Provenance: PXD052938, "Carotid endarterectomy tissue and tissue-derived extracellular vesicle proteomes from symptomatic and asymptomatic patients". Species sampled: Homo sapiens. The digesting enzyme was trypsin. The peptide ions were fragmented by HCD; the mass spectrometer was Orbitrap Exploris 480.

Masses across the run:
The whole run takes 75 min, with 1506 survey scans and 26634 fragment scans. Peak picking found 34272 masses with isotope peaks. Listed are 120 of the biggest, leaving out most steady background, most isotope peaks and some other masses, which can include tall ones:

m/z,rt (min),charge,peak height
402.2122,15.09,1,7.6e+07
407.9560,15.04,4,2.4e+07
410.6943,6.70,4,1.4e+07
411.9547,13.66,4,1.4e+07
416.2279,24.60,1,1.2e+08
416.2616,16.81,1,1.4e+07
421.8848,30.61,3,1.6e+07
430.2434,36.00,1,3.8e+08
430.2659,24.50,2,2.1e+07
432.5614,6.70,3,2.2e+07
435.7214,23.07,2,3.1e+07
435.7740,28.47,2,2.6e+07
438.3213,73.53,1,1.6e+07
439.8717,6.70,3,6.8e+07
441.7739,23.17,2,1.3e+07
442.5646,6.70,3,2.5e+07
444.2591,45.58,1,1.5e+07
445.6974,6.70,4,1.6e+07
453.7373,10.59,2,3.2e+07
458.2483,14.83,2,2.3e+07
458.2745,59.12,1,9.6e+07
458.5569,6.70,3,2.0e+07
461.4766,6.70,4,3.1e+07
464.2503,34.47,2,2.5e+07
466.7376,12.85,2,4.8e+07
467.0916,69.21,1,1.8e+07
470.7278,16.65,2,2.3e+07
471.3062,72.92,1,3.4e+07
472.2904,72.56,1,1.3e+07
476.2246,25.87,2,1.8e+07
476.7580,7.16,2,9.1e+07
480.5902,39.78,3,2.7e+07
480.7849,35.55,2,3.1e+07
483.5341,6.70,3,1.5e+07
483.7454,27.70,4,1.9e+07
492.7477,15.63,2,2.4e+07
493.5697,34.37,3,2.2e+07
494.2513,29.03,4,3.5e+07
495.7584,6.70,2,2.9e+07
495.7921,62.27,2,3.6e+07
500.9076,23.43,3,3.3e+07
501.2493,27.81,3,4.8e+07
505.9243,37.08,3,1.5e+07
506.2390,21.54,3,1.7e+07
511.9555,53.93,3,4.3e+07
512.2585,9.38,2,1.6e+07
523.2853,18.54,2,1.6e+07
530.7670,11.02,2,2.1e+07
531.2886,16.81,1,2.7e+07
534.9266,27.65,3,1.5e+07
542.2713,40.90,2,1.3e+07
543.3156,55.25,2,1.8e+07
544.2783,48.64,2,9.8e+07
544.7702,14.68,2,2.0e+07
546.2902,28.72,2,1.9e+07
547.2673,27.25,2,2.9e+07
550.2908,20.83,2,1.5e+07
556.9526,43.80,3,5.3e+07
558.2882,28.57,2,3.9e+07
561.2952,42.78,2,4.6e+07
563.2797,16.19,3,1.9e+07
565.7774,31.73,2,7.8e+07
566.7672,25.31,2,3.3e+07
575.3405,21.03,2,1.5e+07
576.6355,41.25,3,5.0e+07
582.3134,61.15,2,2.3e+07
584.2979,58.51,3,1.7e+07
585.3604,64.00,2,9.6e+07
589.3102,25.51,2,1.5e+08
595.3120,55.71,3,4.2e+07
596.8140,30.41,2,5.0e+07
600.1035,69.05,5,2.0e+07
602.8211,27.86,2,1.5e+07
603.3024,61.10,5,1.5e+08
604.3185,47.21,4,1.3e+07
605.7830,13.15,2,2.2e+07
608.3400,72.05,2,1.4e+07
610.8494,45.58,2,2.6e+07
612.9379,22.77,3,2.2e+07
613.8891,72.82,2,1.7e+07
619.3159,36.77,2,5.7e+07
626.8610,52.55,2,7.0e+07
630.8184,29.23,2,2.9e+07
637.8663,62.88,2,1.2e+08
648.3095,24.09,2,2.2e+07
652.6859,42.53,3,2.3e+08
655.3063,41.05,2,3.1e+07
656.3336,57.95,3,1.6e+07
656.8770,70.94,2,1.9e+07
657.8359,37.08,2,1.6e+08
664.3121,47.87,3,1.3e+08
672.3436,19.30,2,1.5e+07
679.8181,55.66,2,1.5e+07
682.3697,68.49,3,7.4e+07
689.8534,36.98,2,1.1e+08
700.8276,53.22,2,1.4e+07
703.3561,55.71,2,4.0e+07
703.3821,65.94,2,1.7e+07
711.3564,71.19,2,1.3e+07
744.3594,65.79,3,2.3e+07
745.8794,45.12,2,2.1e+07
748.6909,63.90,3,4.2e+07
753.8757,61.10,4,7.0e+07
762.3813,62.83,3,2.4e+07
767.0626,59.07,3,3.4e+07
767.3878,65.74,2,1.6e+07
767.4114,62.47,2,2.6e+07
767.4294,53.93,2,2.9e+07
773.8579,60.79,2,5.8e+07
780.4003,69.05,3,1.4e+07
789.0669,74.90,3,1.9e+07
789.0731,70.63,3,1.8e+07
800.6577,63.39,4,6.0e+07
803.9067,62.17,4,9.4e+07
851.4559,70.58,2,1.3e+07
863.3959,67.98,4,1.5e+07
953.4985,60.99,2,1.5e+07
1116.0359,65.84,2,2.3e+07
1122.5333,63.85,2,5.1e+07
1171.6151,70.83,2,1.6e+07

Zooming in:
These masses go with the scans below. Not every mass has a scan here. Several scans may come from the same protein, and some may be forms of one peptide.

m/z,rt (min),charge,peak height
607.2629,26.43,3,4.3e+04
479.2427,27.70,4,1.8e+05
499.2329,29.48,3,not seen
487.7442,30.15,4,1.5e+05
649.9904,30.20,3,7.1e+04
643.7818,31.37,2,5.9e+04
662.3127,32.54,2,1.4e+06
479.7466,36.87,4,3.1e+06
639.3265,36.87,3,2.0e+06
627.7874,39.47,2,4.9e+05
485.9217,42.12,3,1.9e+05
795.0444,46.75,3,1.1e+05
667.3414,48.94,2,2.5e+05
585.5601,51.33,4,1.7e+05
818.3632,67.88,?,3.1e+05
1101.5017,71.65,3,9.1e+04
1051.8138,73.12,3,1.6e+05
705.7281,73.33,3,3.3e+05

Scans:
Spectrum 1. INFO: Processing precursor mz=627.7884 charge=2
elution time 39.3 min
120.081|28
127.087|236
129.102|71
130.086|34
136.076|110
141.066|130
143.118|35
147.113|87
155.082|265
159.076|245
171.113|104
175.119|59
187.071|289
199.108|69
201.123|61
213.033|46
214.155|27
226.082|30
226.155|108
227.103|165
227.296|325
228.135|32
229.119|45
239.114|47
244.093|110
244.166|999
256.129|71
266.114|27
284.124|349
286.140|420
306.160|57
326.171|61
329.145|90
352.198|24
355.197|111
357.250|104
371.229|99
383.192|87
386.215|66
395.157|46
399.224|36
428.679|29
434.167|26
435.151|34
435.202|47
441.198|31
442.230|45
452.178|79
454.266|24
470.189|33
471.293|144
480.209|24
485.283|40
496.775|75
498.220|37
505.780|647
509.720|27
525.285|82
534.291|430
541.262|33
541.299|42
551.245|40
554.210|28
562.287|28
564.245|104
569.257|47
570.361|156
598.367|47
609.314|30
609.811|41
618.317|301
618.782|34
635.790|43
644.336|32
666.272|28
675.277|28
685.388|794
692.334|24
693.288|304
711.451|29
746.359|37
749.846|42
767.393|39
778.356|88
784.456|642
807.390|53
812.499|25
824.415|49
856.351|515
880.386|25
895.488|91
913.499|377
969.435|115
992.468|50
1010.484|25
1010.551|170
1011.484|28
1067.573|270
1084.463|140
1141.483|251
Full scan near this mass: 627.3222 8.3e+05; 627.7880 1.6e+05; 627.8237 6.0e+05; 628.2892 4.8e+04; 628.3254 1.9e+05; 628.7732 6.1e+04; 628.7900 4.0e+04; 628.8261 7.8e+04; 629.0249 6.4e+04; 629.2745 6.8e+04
Rank 1: LGDLYEEEMR (very strong, 99%)
Fragment ions: 136.076: immonium Y; 143.118: a2; 171.113: b2; 175.119: y1; 286.140: b3; 306.160: y2; 371.229: a4; 399.224: b4; 428.679: y6^2; 435.202: y3; 534.291: a5; 562.287: b5; 564.245: y4; 618.782: p-H2O^2; 675.277: y5-H2O; 693.288: y5; 856.351: y6; 969.435: y7; 1084.463: y8; 1141.483: y9
Another precursor seems to contribute: GEGPEVDVNLPK, 2+, precursor 627.32. Ions: 147.113: y1; 187.071: b2; 244.093: b3; 244.166: y2; 357.250: y3; 470.189: b5; 471.293: y4; 569.257: b6; 570.361: y5; 685.388: y6; 784.456: y7; 913.499: y8; 1010.484: b10; 1010.551: y9; 1067.573: y10

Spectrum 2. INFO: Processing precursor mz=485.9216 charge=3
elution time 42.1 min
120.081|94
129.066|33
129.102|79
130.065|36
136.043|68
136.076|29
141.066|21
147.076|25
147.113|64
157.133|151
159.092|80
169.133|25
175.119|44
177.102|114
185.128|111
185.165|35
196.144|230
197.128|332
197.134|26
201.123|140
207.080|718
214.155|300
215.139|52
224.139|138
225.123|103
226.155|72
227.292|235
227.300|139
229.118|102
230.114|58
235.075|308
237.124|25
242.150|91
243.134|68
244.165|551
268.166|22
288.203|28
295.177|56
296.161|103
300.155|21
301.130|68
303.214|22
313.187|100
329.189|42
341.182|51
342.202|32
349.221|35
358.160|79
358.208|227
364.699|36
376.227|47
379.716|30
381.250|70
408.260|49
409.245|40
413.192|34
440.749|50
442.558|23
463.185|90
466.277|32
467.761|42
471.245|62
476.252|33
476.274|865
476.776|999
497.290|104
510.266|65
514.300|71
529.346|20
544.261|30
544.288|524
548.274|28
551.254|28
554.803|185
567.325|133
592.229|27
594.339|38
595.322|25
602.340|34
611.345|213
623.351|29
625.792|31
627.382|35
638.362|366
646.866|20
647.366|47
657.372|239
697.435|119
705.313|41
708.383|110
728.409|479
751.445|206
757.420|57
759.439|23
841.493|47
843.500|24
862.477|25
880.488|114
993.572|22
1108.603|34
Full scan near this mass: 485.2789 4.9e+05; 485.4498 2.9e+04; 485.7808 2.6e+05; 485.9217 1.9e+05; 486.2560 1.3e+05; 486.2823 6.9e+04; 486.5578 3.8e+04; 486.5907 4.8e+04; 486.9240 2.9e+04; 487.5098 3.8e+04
Rank 1: M(+31.99)ALDIEIATYRK (strong, 90%)
Fragment ions: 129.102: y1-H2O; 136.043: a1; 136.076: immonium Y; 147.113: y1; 207.080: a2; 235.075: b2; 300.155: internal ALD; 303.214: y2; 342.202: internal LDI; 358.160: internal DIE; 376.227: y6^2; 440.749: y7^2; 463.185: b4; 466.277: y3; 471.245: internal LDIE; 497.290: y8^2; 554.803: y9^2; 567.325: y4; 602.340: y10-H2O^2; 611.345: y10^2; 638.362: y5; 646.866: y11^2; 705.313: b6; 751.445: y6; 862.477: y7-H2O; 880.488: y7; 993.572: y8; 1108.603: y9

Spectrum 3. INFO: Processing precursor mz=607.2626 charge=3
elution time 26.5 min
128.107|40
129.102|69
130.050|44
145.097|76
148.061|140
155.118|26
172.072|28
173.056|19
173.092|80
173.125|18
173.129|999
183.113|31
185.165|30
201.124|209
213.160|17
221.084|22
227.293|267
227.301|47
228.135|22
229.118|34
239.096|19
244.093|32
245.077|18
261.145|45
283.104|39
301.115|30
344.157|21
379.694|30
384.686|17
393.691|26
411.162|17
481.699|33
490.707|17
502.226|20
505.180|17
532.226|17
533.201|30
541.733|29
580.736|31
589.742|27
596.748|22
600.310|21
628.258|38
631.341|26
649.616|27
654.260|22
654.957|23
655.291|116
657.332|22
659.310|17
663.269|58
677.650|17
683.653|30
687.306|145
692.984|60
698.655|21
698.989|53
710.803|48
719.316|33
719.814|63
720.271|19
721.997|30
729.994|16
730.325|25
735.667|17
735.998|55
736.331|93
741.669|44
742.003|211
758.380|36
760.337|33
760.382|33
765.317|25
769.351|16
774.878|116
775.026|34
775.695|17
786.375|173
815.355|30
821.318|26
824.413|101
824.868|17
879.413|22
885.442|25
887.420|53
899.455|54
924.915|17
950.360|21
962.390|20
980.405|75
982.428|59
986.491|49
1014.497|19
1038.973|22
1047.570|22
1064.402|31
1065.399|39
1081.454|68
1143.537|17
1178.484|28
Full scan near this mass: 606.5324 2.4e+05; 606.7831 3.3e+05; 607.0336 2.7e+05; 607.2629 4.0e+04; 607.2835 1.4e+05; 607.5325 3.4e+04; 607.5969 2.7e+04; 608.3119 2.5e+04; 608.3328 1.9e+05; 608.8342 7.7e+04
Rank 1: DGQVIN(-17.03)ETSQHHDDLE (weak, 40%)
Fragment ions: 130.050: y1-H2O; 148.061: y1; 173.056: b2; 261.145: y2; 283.104: b3-H2O; 301.115: b3; 481.699: y8-H2O^2; 490.707: y8^2; 532.226: y9-H2O^2; 596.748: y10-H2O^2; 628.258: y5; 654.260: y11^2; 710.803: y12^2; 760.337: y13^2; 765.317: y6; 815.355: y14-H2O^2; 962.390: y8-H2O; 980.405: y8; 1081.454: y9

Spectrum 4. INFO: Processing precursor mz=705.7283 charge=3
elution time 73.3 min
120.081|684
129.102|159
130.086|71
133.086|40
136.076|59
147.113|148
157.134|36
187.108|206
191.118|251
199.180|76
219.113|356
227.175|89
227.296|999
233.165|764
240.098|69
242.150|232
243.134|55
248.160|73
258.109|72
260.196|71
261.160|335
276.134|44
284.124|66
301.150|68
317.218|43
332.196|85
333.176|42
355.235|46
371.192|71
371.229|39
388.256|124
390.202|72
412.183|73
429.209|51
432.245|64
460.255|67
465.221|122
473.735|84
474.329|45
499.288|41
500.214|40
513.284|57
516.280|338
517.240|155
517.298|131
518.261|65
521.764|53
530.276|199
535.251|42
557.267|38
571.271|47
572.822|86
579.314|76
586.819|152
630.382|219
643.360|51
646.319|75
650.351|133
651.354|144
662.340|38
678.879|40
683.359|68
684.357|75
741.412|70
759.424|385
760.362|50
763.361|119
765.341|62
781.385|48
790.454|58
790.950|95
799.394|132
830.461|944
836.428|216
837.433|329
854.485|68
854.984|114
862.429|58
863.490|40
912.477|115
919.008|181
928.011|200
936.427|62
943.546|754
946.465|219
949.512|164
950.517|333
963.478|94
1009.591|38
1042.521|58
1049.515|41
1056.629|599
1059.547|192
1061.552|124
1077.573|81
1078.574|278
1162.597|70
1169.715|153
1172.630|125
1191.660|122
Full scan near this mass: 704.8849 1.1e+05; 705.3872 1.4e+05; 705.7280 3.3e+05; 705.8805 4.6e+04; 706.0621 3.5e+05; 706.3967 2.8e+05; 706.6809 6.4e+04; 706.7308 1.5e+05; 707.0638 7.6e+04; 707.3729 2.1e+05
Rank 1: FLEQQNK(+58.01)ILLAELEQLK (moderate, 75%)
Fragment ions: 120.081: immonium F; 129.102: y1-H2O; 130.086: y1-NH3; 147.113: y1; 199.180: internal IL-CO; 227.175: internal IL; 233.165: a2; 240.098: internal EQ-H2O; 242.150: internal QL; 243.134: internal LE; 258.109: internal EQ; 260.196: y2; 261.160: b2; 301.150: internal NK(+58.01); 371.192: internal LEQ; 371.229: y3-NH3; 388.256: y3; 390.202: b3; 429.209: internal QNK(+58.01); 465.221: b7-NH3^2; 473.735: b7^2; 499.288: y4-H2O; 517.298: y4; 518.261: b4; 521.764: b8-NH3^2; 530.276: b8^2; 557.267: internal QQNK(+58.01); 586.819: b9^2; 630.382: y5; 643.360: b10^2; 646.319: b5; 678.879: b11^2; 741.412: y6-H2O; 759.424: y6; 760.362: b6; 790.454: y13-H2O^2; 790.950: y13-H2O^2 isotope; 830.461: y7; 854.485: y14-H2O^2; 854.984: y14-NH3^2; 863.490: y14^2; 919.008: y15-H2O^2; 928.011: y15^2; 943.546: y8; 946.465: b7; 1042.521: b8-NH3; 1056.629: y9; 1059.547: b8; 1169.715: y10; 1172.630: b9

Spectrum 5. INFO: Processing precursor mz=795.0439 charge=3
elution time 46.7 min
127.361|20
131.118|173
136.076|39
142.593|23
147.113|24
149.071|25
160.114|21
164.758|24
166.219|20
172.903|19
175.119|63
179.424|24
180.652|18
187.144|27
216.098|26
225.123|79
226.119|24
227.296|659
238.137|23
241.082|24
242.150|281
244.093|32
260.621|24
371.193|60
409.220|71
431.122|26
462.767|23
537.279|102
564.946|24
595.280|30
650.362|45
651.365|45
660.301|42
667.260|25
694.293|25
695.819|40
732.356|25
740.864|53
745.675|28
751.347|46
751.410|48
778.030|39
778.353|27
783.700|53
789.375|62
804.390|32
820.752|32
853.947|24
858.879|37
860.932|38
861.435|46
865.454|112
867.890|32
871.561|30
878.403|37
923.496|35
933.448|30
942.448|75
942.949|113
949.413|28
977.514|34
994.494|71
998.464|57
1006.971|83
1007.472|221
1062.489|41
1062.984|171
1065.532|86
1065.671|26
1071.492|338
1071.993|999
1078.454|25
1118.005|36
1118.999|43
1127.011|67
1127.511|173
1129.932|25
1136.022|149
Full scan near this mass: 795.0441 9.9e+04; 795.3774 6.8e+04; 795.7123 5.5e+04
Rank 1: LQEEM(+31.99)LQREEAENTLQSFR (strong, 90%)
Fragment ions: 175.119: y1; 225.123: b2-NH3; 242.150: b2; 371.193: b3; 409.220: y3; 537.279: y4; 595.280: b9^2; 650.362: y5; 751.410: y6; 789.375: p-NH3^3; 804.390: y13^2; 858.879: b14-NH3^2; 860.932: y14^2; 861.435: y14^2 isotope; 865.454: y7; 933.448: y15-H2O^2; 942.448: y15^2; 942.949: y15^2 isotope; 994.494: y8; 998.464: y16-NH3^2; 1006.971: y16^2; 1062.489: y17-H2O^2; 1062.984: y17-NH3^2; 1065.532: y9; 1071.492: y17^2; 1127.011: y18-NH3^2; 1127.511: y18-NH3^2 isotope

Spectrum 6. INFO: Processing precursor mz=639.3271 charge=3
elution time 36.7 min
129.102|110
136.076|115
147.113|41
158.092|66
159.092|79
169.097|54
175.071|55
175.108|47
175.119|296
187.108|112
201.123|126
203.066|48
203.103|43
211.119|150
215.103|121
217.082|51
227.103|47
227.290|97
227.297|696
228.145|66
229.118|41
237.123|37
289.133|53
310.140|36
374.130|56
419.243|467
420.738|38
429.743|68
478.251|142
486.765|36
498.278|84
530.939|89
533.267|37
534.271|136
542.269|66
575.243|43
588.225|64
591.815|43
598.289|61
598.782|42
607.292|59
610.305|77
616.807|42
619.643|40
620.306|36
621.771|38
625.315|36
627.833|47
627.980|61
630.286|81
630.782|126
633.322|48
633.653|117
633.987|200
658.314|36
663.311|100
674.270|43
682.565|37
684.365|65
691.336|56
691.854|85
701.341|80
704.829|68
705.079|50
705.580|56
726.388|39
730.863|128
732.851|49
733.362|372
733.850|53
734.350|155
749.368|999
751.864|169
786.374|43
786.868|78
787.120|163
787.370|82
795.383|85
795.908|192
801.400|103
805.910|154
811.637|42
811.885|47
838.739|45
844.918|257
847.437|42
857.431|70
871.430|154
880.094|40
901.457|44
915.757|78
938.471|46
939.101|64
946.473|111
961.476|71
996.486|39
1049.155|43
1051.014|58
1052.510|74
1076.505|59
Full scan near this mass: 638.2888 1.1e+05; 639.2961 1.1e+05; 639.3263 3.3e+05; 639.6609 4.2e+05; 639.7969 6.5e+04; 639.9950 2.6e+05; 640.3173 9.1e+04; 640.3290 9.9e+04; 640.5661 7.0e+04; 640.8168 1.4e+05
Rank 1: ARVEVERDNLAEDIMR (very strong, 99%)
Fragment ions: 158.092: y1-NH3; 175.119: y1; 201.123: internal VE-CO; 211.119: b2-NH3; 228.145: b2; 229.118: internal VE; 289.133: y2-NH3; 419.243: y3; 420.738: b7^2; 478.251: b8^2; 534.271: y4; 591.815: b10^2; 616.807: y10^2; 633.322: p-H2O^3; 633.653: p-NH3^3; 633.987: p-NH3^3 isotope; 663.311: y5; 684.365: b6; 691.854: b12^2; 730.863: y12^2; 734.350: y6; 749.368: b13^2; 786.374: y13-H2O^2; 786.868: y13-NH3^2; 787.370: y13-NH3^2 isotope; 795.383: y13^2; 805.910: b14^2; 844.918: y14^2; 847.437: y7; 871.430: b15^2; 938.471: b8-NH3; 961.476: y8; 1052.510: b9-NH3; 1076.505: y9

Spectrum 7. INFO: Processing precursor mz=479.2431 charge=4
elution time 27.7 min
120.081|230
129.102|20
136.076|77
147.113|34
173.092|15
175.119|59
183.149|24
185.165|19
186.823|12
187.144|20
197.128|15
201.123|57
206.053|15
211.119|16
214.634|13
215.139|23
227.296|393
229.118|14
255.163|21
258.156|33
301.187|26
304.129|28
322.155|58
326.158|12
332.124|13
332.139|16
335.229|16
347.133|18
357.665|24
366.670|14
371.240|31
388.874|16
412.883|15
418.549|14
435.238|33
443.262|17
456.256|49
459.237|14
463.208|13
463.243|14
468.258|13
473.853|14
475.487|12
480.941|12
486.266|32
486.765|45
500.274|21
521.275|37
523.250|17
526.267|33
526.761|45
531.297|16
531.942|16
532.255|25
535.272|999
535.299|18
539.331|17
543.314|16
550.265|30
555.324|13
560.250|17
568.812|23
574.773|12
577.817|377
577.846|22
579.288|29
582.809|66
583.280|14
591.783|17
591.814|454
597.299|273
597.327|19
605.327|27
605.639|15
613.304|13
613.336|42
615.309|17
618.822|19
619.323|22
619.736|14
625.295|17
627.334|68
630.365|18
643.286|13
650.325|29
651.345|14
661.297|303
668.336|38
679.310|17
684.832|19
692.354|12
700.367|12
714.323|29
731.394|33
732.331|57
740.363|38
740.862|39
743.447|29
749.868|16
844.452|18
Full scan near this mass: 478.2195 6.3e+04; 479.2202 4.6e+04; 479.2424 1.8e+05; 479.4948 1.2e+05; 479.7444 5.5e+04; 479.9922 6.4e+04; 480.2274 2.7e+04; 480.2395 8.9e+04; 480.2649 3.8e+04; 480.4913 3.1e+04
Compared with scan 6, this peptide measures about 2.02 Da lighter. The peaks in common include scan 6's b10^2 and y1. Shifted by that mass: scan 6's y5 to 661.297, y6 to 732.331.
Rank 1: ARVEVERDNLAE(-18.01)DIM(+15.99)R (moderate, 65%) or ARVEVERDNLAED(-18.01)IM(+15.99)R (very weak, 20%)
Same sequence; the site is what is uncertain.
Fragment ions for the first candidate: 175.119: y1; 201.123: internal VE-CO; 211.119: b2-NH3; 229.118: internal VE; 258.156: y2-CH4SO; 322.155: y2; 357.665: y6-H2O^2; 366.670: y6^2; 371.240: y3-CH4SO; 435.238: y3; 456.256: b4; 463.243: p-CH4SO^4; 486.266: y4-CH4SO; 526.267: b9-H2O^2; 526.761: b9-NH3^2; 532.255: y4-H2O; 535.272: b9^2; 550.265: y4; 555.324: b5; 582.809: b10-H2O^2; 591.814: b10^2; 597.299: y5-CH4SO; 618.822: b11-NH3^2; 619.323: b11-NH3^2 isotope; 627.334: b11^2; 643.286: y5-H2O; 661.297: y5; 668.336: y6-CH4SO; 714.323: y6-H2O; 732.331: y6; 740.363: b13^2; 740.862: b13^2 isotope

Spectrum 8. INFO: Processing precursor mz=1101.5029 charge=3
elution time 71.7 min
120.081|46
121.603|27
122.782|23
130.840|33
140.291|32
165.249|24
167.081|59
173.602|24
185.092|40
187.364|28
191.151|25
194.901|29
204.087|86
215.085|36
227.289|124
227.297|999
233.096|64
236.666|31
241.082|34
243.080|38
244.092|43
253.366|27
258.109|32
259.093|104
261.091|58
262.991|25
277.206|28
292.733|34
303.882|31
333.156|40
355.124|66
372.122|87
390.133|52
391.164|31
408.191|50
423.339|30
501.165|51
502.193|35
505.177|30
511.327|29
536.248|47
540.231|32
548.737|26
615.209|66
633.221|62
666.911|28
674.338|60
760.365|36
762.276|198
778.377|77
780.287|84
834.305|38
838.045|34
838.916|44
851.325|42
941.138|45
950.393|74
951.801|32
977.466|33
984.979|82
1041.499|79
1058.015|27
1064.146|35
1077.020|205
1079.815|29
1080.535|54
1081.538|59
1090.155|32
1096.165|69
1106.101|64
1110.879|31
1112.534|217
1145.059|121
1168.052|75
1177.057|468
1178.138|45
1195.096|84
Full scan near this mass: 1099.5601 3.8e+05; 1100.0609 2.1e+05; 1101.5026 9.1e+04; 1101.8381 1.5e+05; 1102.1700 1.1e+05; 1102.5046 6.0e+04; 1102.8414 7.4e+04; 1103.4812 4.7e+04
Rank 1: EMEENFAVEAANYQDTIGRLQDEIQNM(+15.99)K (very strong, 99%)
Fragment ions: 120.081: immonium F; 233.096: a2; 241.082: internal EE-H2O; 243.080: b2-H2O; 244.092: internal EN; 259.093: internal EE; 261.091: b2; 333.156: internal NFA; 372.122: b3-H2O; 390.133: b3; 391.164: y3-NH3; 408.191: y3; 501.165: b4-H2O; 536.248: y4; 615.209: b5-H2O; 633.221: b5; 674.338: y11^2; 760.365: y6-H2O; 762.276: b6-H2O; 778.377: y6; 780.287: b6; 834.305: b7-NH3; 838.916: y14^2; 851.325: b7; 950.393: b8; 1041.499: y17^2; 1077.020: y18^2; 1080.535: y19-CH4SO^2; 1112.534: y19^2; 1145.059: y20-CH4SO^2; 1168.052: y20-H2O^2; 1177.057: y20^2

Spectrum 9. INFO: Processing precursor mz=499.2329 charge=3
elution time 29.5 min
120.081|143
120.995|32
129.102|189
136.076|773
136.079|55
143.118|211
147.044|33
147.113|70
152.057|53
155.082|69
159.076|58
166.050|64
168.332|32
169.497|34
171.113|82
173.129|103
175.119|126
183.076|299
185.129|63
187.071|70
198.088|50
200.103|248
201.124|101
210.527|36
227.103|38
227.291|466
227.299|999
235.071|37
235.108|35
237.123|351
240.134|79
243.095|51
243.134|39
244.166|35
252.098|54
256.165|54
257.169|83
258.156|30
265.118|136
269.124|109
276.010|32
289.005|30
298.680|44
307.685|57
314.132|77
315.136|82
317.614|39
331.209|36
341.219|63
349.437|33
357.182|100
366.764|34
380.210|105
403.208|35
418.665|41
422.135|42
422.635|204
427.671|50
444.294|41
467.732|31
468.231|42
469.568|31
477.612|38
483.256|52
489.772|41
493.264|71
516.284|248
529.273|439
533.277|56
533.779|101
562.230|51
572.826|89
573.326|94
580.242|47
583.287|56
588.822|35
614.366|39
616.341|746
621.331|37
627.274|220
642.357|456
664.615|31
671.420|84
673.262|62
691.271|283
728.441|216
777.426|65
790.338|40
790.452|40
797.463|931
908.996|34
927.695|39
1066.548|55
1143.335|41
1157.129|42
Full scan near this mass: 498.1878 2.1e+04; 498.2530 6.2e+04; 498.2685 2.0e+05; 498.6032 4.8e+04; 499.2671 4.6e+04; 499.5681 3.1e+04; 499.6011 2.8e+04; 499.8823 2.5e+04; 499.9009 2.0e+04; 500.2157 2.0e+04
Rank 1: SRLGDLYE(-18.01)EEM(+15.99)R (very weak, 25%) or SRLGDLYEEE(-18.01)M(+15.99)R (very weak, 5%) or SRLGDLYEE(-18.01)EM(+15.99)R (very weak, 5%)
Same sequence; the site is what is uncertain.
Fragment ions for the first candidate: 136.076: immonium Y; 175.119: y1; 258.156: y2-CH4SO; 418.665: y6-H2O^2; 427.671: y6^2; 529.273: b5; 562.230: y4-H2O; 580.242: y4; 614.366: a6; 627.274: y5-CH4SO; 642.357: b6; 673.262: y5-H2O; 691.271: y5; 790.338: y6-CH4SO

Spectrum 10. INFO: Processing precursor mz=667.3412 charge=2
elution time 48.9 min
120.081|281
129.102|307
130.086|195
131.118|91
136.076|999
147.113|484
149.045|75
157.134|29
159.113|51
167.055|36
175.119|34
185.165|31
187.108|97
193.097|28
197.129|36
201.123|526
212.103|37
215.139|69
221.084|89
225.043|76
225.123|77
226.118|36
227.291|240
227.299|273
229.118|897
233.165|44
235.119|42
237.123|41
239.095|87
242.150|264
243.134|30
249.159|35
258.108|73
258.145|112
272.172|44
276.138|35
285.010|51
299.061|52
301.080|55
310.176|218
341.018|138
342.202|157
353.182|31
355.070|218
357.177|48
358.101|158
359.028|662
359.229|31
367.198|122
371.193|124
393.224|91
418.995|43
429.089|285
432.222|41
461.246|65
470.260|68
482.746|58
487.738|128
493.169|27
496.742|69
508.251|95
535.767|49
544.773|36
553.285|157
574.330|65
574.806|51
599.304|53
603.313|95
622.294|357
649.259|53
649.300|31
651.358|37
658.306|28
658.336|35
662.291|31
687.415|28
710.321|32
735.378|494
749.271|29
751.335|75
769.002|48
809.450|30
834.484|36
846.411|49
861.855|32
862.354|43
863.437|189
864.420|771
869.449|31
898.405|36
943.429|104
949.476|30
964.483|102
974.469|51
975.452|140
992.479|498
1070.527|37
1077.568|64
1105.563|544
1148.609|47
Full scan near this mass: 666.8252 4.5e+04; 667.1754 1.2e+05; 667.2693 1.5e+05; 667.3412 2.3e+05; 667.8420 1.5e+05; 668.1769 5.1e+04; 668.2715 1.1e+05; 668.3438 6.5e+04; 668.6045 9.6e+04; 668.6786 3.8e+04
Rank 1: VELQELNDRFA (very strong, 99%)
Fragment ions: 120.081: immonium F; 201.123: a2; 215.139: internal EL-CO; 225.123: internal EL-H2O; 229.118: b2; 237.123: y2; 242.150: internal LQ; 243.134: internal EL; 258.108: internal QE; 342.202: b3; 353.182: internal ELQ-H2O; 357.177: internal ELN; 371.193: internal ELQ; 393.224: y3; 470.260: b4; 487.738: y8-H2O^2; 496.742: y8^2; 508.251: y4; 544.773: y9-NH3^2; 553.285: y9^2; 599.304: b5; 622.294: y5; 658.336: p-H2O^2; 735.378: y6; 846.411: y7-H2O; 864.420: y7; 974.469: y8-H2O; 975.452: y8-NH3; 992.479: y8; 1105.563: y9

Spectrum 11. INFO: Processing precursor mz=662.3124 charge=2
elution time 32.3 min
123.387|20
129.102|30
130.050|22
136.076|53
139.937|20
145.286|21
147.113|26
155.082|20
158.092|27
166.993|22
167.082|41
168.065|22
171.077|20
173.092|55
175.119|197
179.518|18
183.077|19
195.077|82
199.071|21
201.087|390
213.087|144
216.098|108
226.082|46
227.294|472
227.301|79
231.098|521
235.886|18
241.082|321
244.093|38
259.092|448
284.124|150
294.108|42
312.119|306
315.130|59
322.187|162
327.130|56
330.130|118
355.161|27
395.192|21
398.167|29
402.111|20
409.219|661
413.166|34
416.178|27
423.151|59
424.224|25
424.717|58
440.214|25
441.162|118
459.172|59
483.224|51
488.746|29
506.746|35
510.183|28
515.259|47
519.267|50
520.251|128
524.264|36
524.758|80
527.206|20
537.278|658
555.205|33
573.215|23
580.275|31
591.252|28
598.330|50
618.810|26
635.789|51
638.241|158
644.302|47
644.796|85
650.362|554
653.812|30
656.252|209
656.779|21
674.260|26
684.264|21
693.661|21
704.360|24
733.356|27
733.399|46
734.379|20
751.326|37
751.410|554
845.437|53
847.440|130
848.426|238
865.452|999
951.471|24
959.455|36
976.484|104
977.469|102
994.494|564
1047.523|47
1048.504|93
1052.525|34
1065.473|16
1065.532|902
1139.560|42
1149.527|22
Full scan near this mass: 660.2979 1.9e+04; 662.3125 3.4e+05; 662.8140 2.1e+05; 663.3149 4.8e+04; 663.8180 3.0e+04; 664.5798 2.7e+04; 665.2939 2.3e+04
Compared with scan 5, this peptide measures about 1059.50 Da lighter. Shared peaks include that scan's y1, y3, y4, y5, y6, y7, y8 and y9.
Rank 1: EEAENTLQSFR (very strong, 99%)
Fragment ions: 158.092: y1-NH3; 173.092: internal EA-CO; 175.119: y1; 183.077: internal EA-H2O; 201.087: internal EA; 216.098: internal NT; 226.082: internal EN-H2O; 231.098: a2; 241.082: b2-H2O; 244.093: internal EN; 259.092: b2; 312.119: b3-H2O; 315.130: internal AEN; 322.187: y2; 330.130: b3; 409.219: y3; 416.178: internal AENT; 424.224: y7-H2O^2; 424.717: y7-NH3^2; 441.162: b4-H2O; 459.172: b4; 488.746: y8-H2O^2; 519.267: y4-H2O; 520.251: y4-NH3; 524.264: y9-H2O^2; 524.758: y9-NH3^2; 537.278: y4; 555.205: b5-H2O; 573.215: b5; 650.362: y5; 656.252: b6-H2O; 674.260: b6; 733.399: y6-H2O; 734.379: y6-NH3; 751.410: y6; 847.440: y7-H2O; 848.426: y7-NH3; 865.452: y7; 976.484: y8-H2O; 977.469: y8-NH3; 994.494: y8; 1047.523: y9-H2O; 1048.504: y9-NH3; 1065.532: y9

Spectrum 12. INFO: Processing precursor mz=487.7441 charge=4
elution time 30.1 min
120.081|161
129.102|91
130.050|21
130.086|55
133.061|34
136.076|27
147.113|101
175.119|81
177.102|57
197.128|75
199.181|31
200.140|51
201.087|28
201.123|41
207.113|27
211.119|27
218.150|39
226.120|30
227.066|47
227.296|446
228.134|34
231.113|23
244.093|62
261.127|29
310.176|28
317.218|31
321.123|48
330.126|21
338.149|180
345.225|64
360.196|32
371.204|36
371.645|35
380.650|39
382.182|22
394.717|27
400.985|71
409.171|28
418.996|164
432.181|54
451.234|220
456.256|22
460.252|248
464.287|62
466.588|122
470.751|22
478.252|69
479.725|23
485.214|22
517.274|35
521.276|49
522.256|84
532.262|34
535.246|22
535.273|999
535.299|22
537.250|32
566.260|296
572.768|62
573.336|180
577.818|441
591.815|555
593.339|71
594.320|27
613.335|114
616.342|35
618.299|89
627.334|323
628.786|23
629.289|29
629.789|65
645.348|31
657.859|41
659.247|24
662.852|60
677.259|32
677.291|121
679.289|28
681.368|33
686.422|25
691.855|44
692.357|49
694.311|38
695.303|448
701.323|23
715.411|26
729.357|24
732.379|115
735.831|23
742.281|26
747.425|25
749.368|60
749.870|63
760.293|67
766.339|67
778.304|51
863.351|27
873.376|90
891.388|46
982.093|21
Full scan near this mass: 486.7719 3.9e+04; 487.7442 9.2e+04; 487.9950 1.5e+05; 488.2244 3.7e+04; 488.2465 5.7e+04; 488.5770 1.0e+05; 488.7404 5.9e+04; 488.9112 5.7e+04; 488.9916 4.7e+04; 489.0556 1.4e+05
Relative to scan 6, the neutral mass is about 31.99 Da heavier. The peaks in common include scan 6's b8^2, b10^2, b12^2, b13^2 and y1. Moved by the same mass: that scan's y3 to 451.234, y4 to 566.260, y5 to 695.303, y6 to 766.339.
Rank 1: ARVEVERDNLAEDIM(+31.99)R (strong, 90%)
Fragment ions: 175.119: y1; 200.140: internal NL-CO; 201.087: internal AE; 211.119: b2-NH3; 226.120: y3^2; 228.134: internal NL; 321.123: y2-NH3; 338.149: y2; 451.234: y3; 456.256: b4; 478.252: b8^2; 535.273: b9^2; 566.260: y4; 591.815: b10^2; 627.334: b11^2; 677.291: y5-H2O; 691.855: b12^2; 692.357: b12^2 isotope; 695.303: y5; 749.368: b13^2; 749.870: b13^2 isotope; 766.339: y6

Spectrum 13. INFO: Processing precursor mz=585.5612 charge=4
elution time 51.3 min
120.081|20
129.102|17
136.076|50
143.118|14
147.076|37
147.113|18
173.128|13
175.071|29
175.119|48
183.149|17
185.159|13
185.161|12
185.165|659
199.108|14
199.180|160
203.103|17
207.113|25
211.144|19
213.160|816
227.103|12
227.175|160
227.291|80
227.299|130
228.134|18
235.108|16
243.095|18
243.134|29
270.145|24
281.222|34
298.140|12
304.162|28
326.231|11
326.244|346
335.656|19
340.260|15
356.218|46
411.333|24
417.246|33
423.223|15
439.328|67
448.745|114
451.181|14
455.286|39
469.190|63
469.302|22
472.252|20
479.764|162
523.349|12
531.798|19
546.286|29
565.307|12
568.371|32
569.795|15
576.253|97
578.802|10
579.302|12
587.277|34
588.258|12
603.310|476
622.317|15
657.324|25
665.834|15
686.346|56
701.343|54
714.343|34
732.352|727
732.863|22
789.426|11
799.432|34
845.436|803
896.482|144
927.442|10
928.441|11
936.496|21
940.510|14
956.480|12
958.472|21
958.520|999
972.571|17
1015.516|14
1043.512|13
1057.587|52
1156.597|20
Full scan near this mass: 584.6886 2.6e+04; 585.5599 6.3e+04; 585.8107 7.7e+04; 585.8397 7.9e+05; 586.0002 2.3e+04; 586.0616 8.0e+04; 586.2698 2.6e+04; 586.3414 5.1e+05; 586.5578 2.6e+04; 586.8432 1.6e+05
Rank 1: SSLNLRETNLDSLPLVDTHSK (strong, 90%)
Fragment ions: 129.102: y1-H2O; 147.076: a2; 147.113: y1; 175.071: b2; 270.145: b3-H2O; 448.745: y8^2; 472.252: y4; 587.277: y5; 622.317: b11^2; 657.324: b12-NH3^2; 665.834: b12^2; 686.346: y6; 799.432: y7; 896.482: y8; 1015.516: b9

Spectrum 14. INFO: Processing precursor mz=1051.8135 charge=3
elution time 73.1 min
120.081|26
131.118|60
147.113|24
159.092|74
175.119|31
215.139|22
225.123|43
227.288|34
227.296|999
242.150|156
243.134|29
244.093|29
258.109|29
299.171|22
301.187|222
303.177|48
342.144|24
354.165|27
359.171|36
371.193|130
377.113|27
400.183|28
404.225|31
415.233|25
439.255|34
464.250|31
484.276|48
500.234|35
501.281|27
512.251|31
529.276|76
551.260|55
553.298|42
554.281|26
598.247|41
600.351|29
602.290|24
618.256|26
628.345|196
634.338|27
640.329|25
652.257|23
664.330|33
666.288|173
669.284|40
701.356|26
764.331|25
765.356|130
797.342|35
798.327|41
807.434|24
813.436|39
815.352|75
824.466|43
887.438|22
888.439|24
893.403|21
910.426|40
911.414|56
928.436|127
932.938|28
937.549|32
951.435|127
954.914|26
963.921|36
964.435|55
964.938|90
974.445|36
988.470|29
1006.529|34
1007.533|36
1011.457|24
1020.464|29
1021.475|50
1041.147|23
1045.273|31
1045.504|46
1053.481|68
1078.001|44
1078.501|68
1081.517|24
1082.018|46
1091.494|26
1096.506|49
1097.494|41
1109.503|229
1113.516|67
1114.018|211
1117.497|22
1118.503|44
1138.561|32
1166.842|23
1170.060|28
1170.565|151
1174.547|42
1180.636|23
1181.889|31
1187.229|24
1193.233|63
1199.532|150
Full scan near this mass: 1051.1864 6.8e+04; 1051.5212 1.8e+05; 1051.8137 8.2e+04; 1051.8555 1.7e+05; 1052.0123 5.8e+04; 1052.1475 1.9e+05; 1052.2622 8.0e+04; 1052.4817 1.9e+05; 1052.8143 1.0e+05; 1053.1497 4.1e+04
Rank 1: QSVGNEAEIWLGLNDM(+15.99)AAEGTWVDM(+15.99)TGAR (strong, 90%)
Fragment ions: 159.092: immonium W; 175.119: y1; 258.109: internal AEG; 303.177: y3; 377.113: internal NDM(+15.99); 400.183: internal VGNE; 404.225: y4; 551.260: y5; 598.247: b6-NH3; 602.290: y6-CH4SO; 666.288: y6; 669.284: b7-NH3; 701.356: y7-CH4SO; 764.331: y14^2; 765.356: y7; 797.342: b8-H2O; 798.327: b8-NH3; 815.352: b8; 887.438: y8-CH4SO; 888.439: y8-CH4SO isotope; 910.426: b9-H2O; 911.414: b9-NH3; 928.436: b9; 951.435: y8; 954.914: y18-H2O^2; 963.921: y18^2; 1011.457: y19-H2O^2; 1020.464: y19^2; 1045.504: y10-CH4SO; 1091.494: y10-H2O; 1096.506: b10-H2O; 1097.494: b10-NH3; 1109.503: y10; 1174.547: y11-CH4SO
Another precursor seems to contribute: LQELESLIANLGTGDEM(+15.99)VTDQAFEDRLK, 3+, precursor 1051.19. Ions: 147.113: y1; 242.150: b2; 371.193: b3; 484.276: b4; 807.434: y6; 813.436: b7; 1006.529: y8

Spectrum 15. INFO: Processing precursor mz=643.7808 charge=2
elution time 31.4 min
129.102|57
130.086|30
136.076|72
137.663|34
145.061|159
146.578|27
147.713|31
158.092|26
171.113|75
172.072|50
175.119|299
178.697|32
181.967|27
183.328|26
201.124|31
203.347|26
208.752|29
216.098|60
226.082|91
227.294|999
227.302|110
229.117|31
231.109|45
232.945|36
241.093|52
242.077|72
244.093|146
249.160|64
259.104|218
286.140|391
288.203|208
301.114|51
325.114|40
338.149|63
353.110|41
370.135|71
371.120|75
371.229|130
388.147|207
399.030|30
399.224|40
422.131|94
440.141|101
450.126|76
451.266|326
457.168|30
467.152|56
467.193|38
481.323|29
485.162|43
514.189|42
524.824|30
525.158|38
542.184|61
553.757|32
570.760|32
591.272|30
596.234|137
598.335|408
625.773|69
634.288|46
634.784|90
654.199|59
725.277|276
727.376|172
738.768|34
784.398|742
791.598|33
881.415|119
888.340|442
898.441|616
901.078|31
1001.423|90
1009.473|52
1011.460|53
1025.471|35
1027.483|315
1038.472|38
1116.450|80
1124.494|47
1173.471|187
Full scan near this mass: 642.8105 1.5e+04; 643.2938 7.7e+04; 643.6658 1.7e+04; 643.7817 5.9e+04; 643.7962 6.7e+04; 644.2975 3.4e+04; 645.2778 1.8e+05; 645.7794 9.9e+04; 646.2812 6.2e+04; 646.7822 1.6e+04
Against scan 1, this peptide measures about 31.98 Da heavier. Shared peaks include scan 1's b2, b3, b4 and y1. Moved by the same mass: scan 1's y2 to 338.149, y3 to 467.193, y4 to 596.234, y5 to 725.277, y6 to 888.340.
Rank 1: LGDLYEEEM(+31.99)R (strong, 90%)
Fragment ions: 136.076: immonium Y; 158.092: y1-NH3; 171.113: b2; 175.119: y1; 286.140: b3; 338.149: y2; 371.229: a4; 399.224: b4; 467.193: y3; 596.234: y4; 725.277: y5; 888.340: y6; 1001.423: y7; 1116.450: y8; 1173.471: y9

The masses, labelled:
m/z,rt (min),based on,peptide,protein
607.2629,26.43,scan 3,DGQVIN(-17.03)ETSQHHDDLE (only a guess),"VIM, if the peptide is right"
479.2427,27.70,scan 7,ARVEVERDNLAE(-18.01)DIM(+15.99)R (site uncertain),VIM
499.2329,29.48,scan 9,SRLGDLYE(-18.01)EEM(+15.99)R (only a guess),"VIM, if the peptide is right"
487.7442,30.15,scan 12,ARVEVERDNLAEDIM(+31.99)R,VIM
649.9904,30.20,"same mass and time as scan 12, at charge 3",ARVEVERDNLAEDIM(+31.99)R,VIM
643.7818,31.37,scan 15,LGDLYEEEM(+31.99)R,VIM
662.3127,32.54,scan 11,EEAENTLQSFR,VIM
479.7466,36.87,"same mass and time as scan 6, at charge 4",ARVEVERDNLAEDIMR,VIM
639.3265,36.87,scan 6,ARVEVERDNLAEDIMR,VIM
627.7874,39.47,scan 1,LGDLYEEEMR,VIM
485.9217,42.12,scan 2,M(+31.99)ALDIEIATYRK,VIM (or a close relative)
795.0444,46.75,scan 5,LQEEM(+31.99)LQREEAENTLQSFR,VIM
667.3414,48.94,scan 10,VELQELNDRFA,VIM (or a close relative)
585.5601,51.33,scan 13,SSLNLRETNLDSLPLVDTHSK,VIM
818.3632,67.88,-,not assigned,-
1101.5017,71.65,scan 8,EMEENFAVEAANYQDTIGRLQDEIQNM(+15.99)K,VIM
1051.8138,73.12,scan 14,QSVGNEAEIWLGLNDM(+15.99)AAEGTWVDM(+15.99)TGAR,CLEC3B
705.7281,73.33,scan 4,FLEQQNK(+58.01)ILLAELEQLK (uncertain),"VIM, if the peptide is right"

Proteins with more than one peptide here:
- Scans 1, 2, 5, 6, 7, 8, 10, 11, 12, 13 and 15: 8 peptides of Vimentin (VIM, P08670). These scans cover residues 105-115, 146-155, 169-184, 189-207, 346-373, 391-402 and 419-439 of its 466 residues. 2 of the peptides could also come from a close relative. Scans 3, 4 and 9 may belong here too.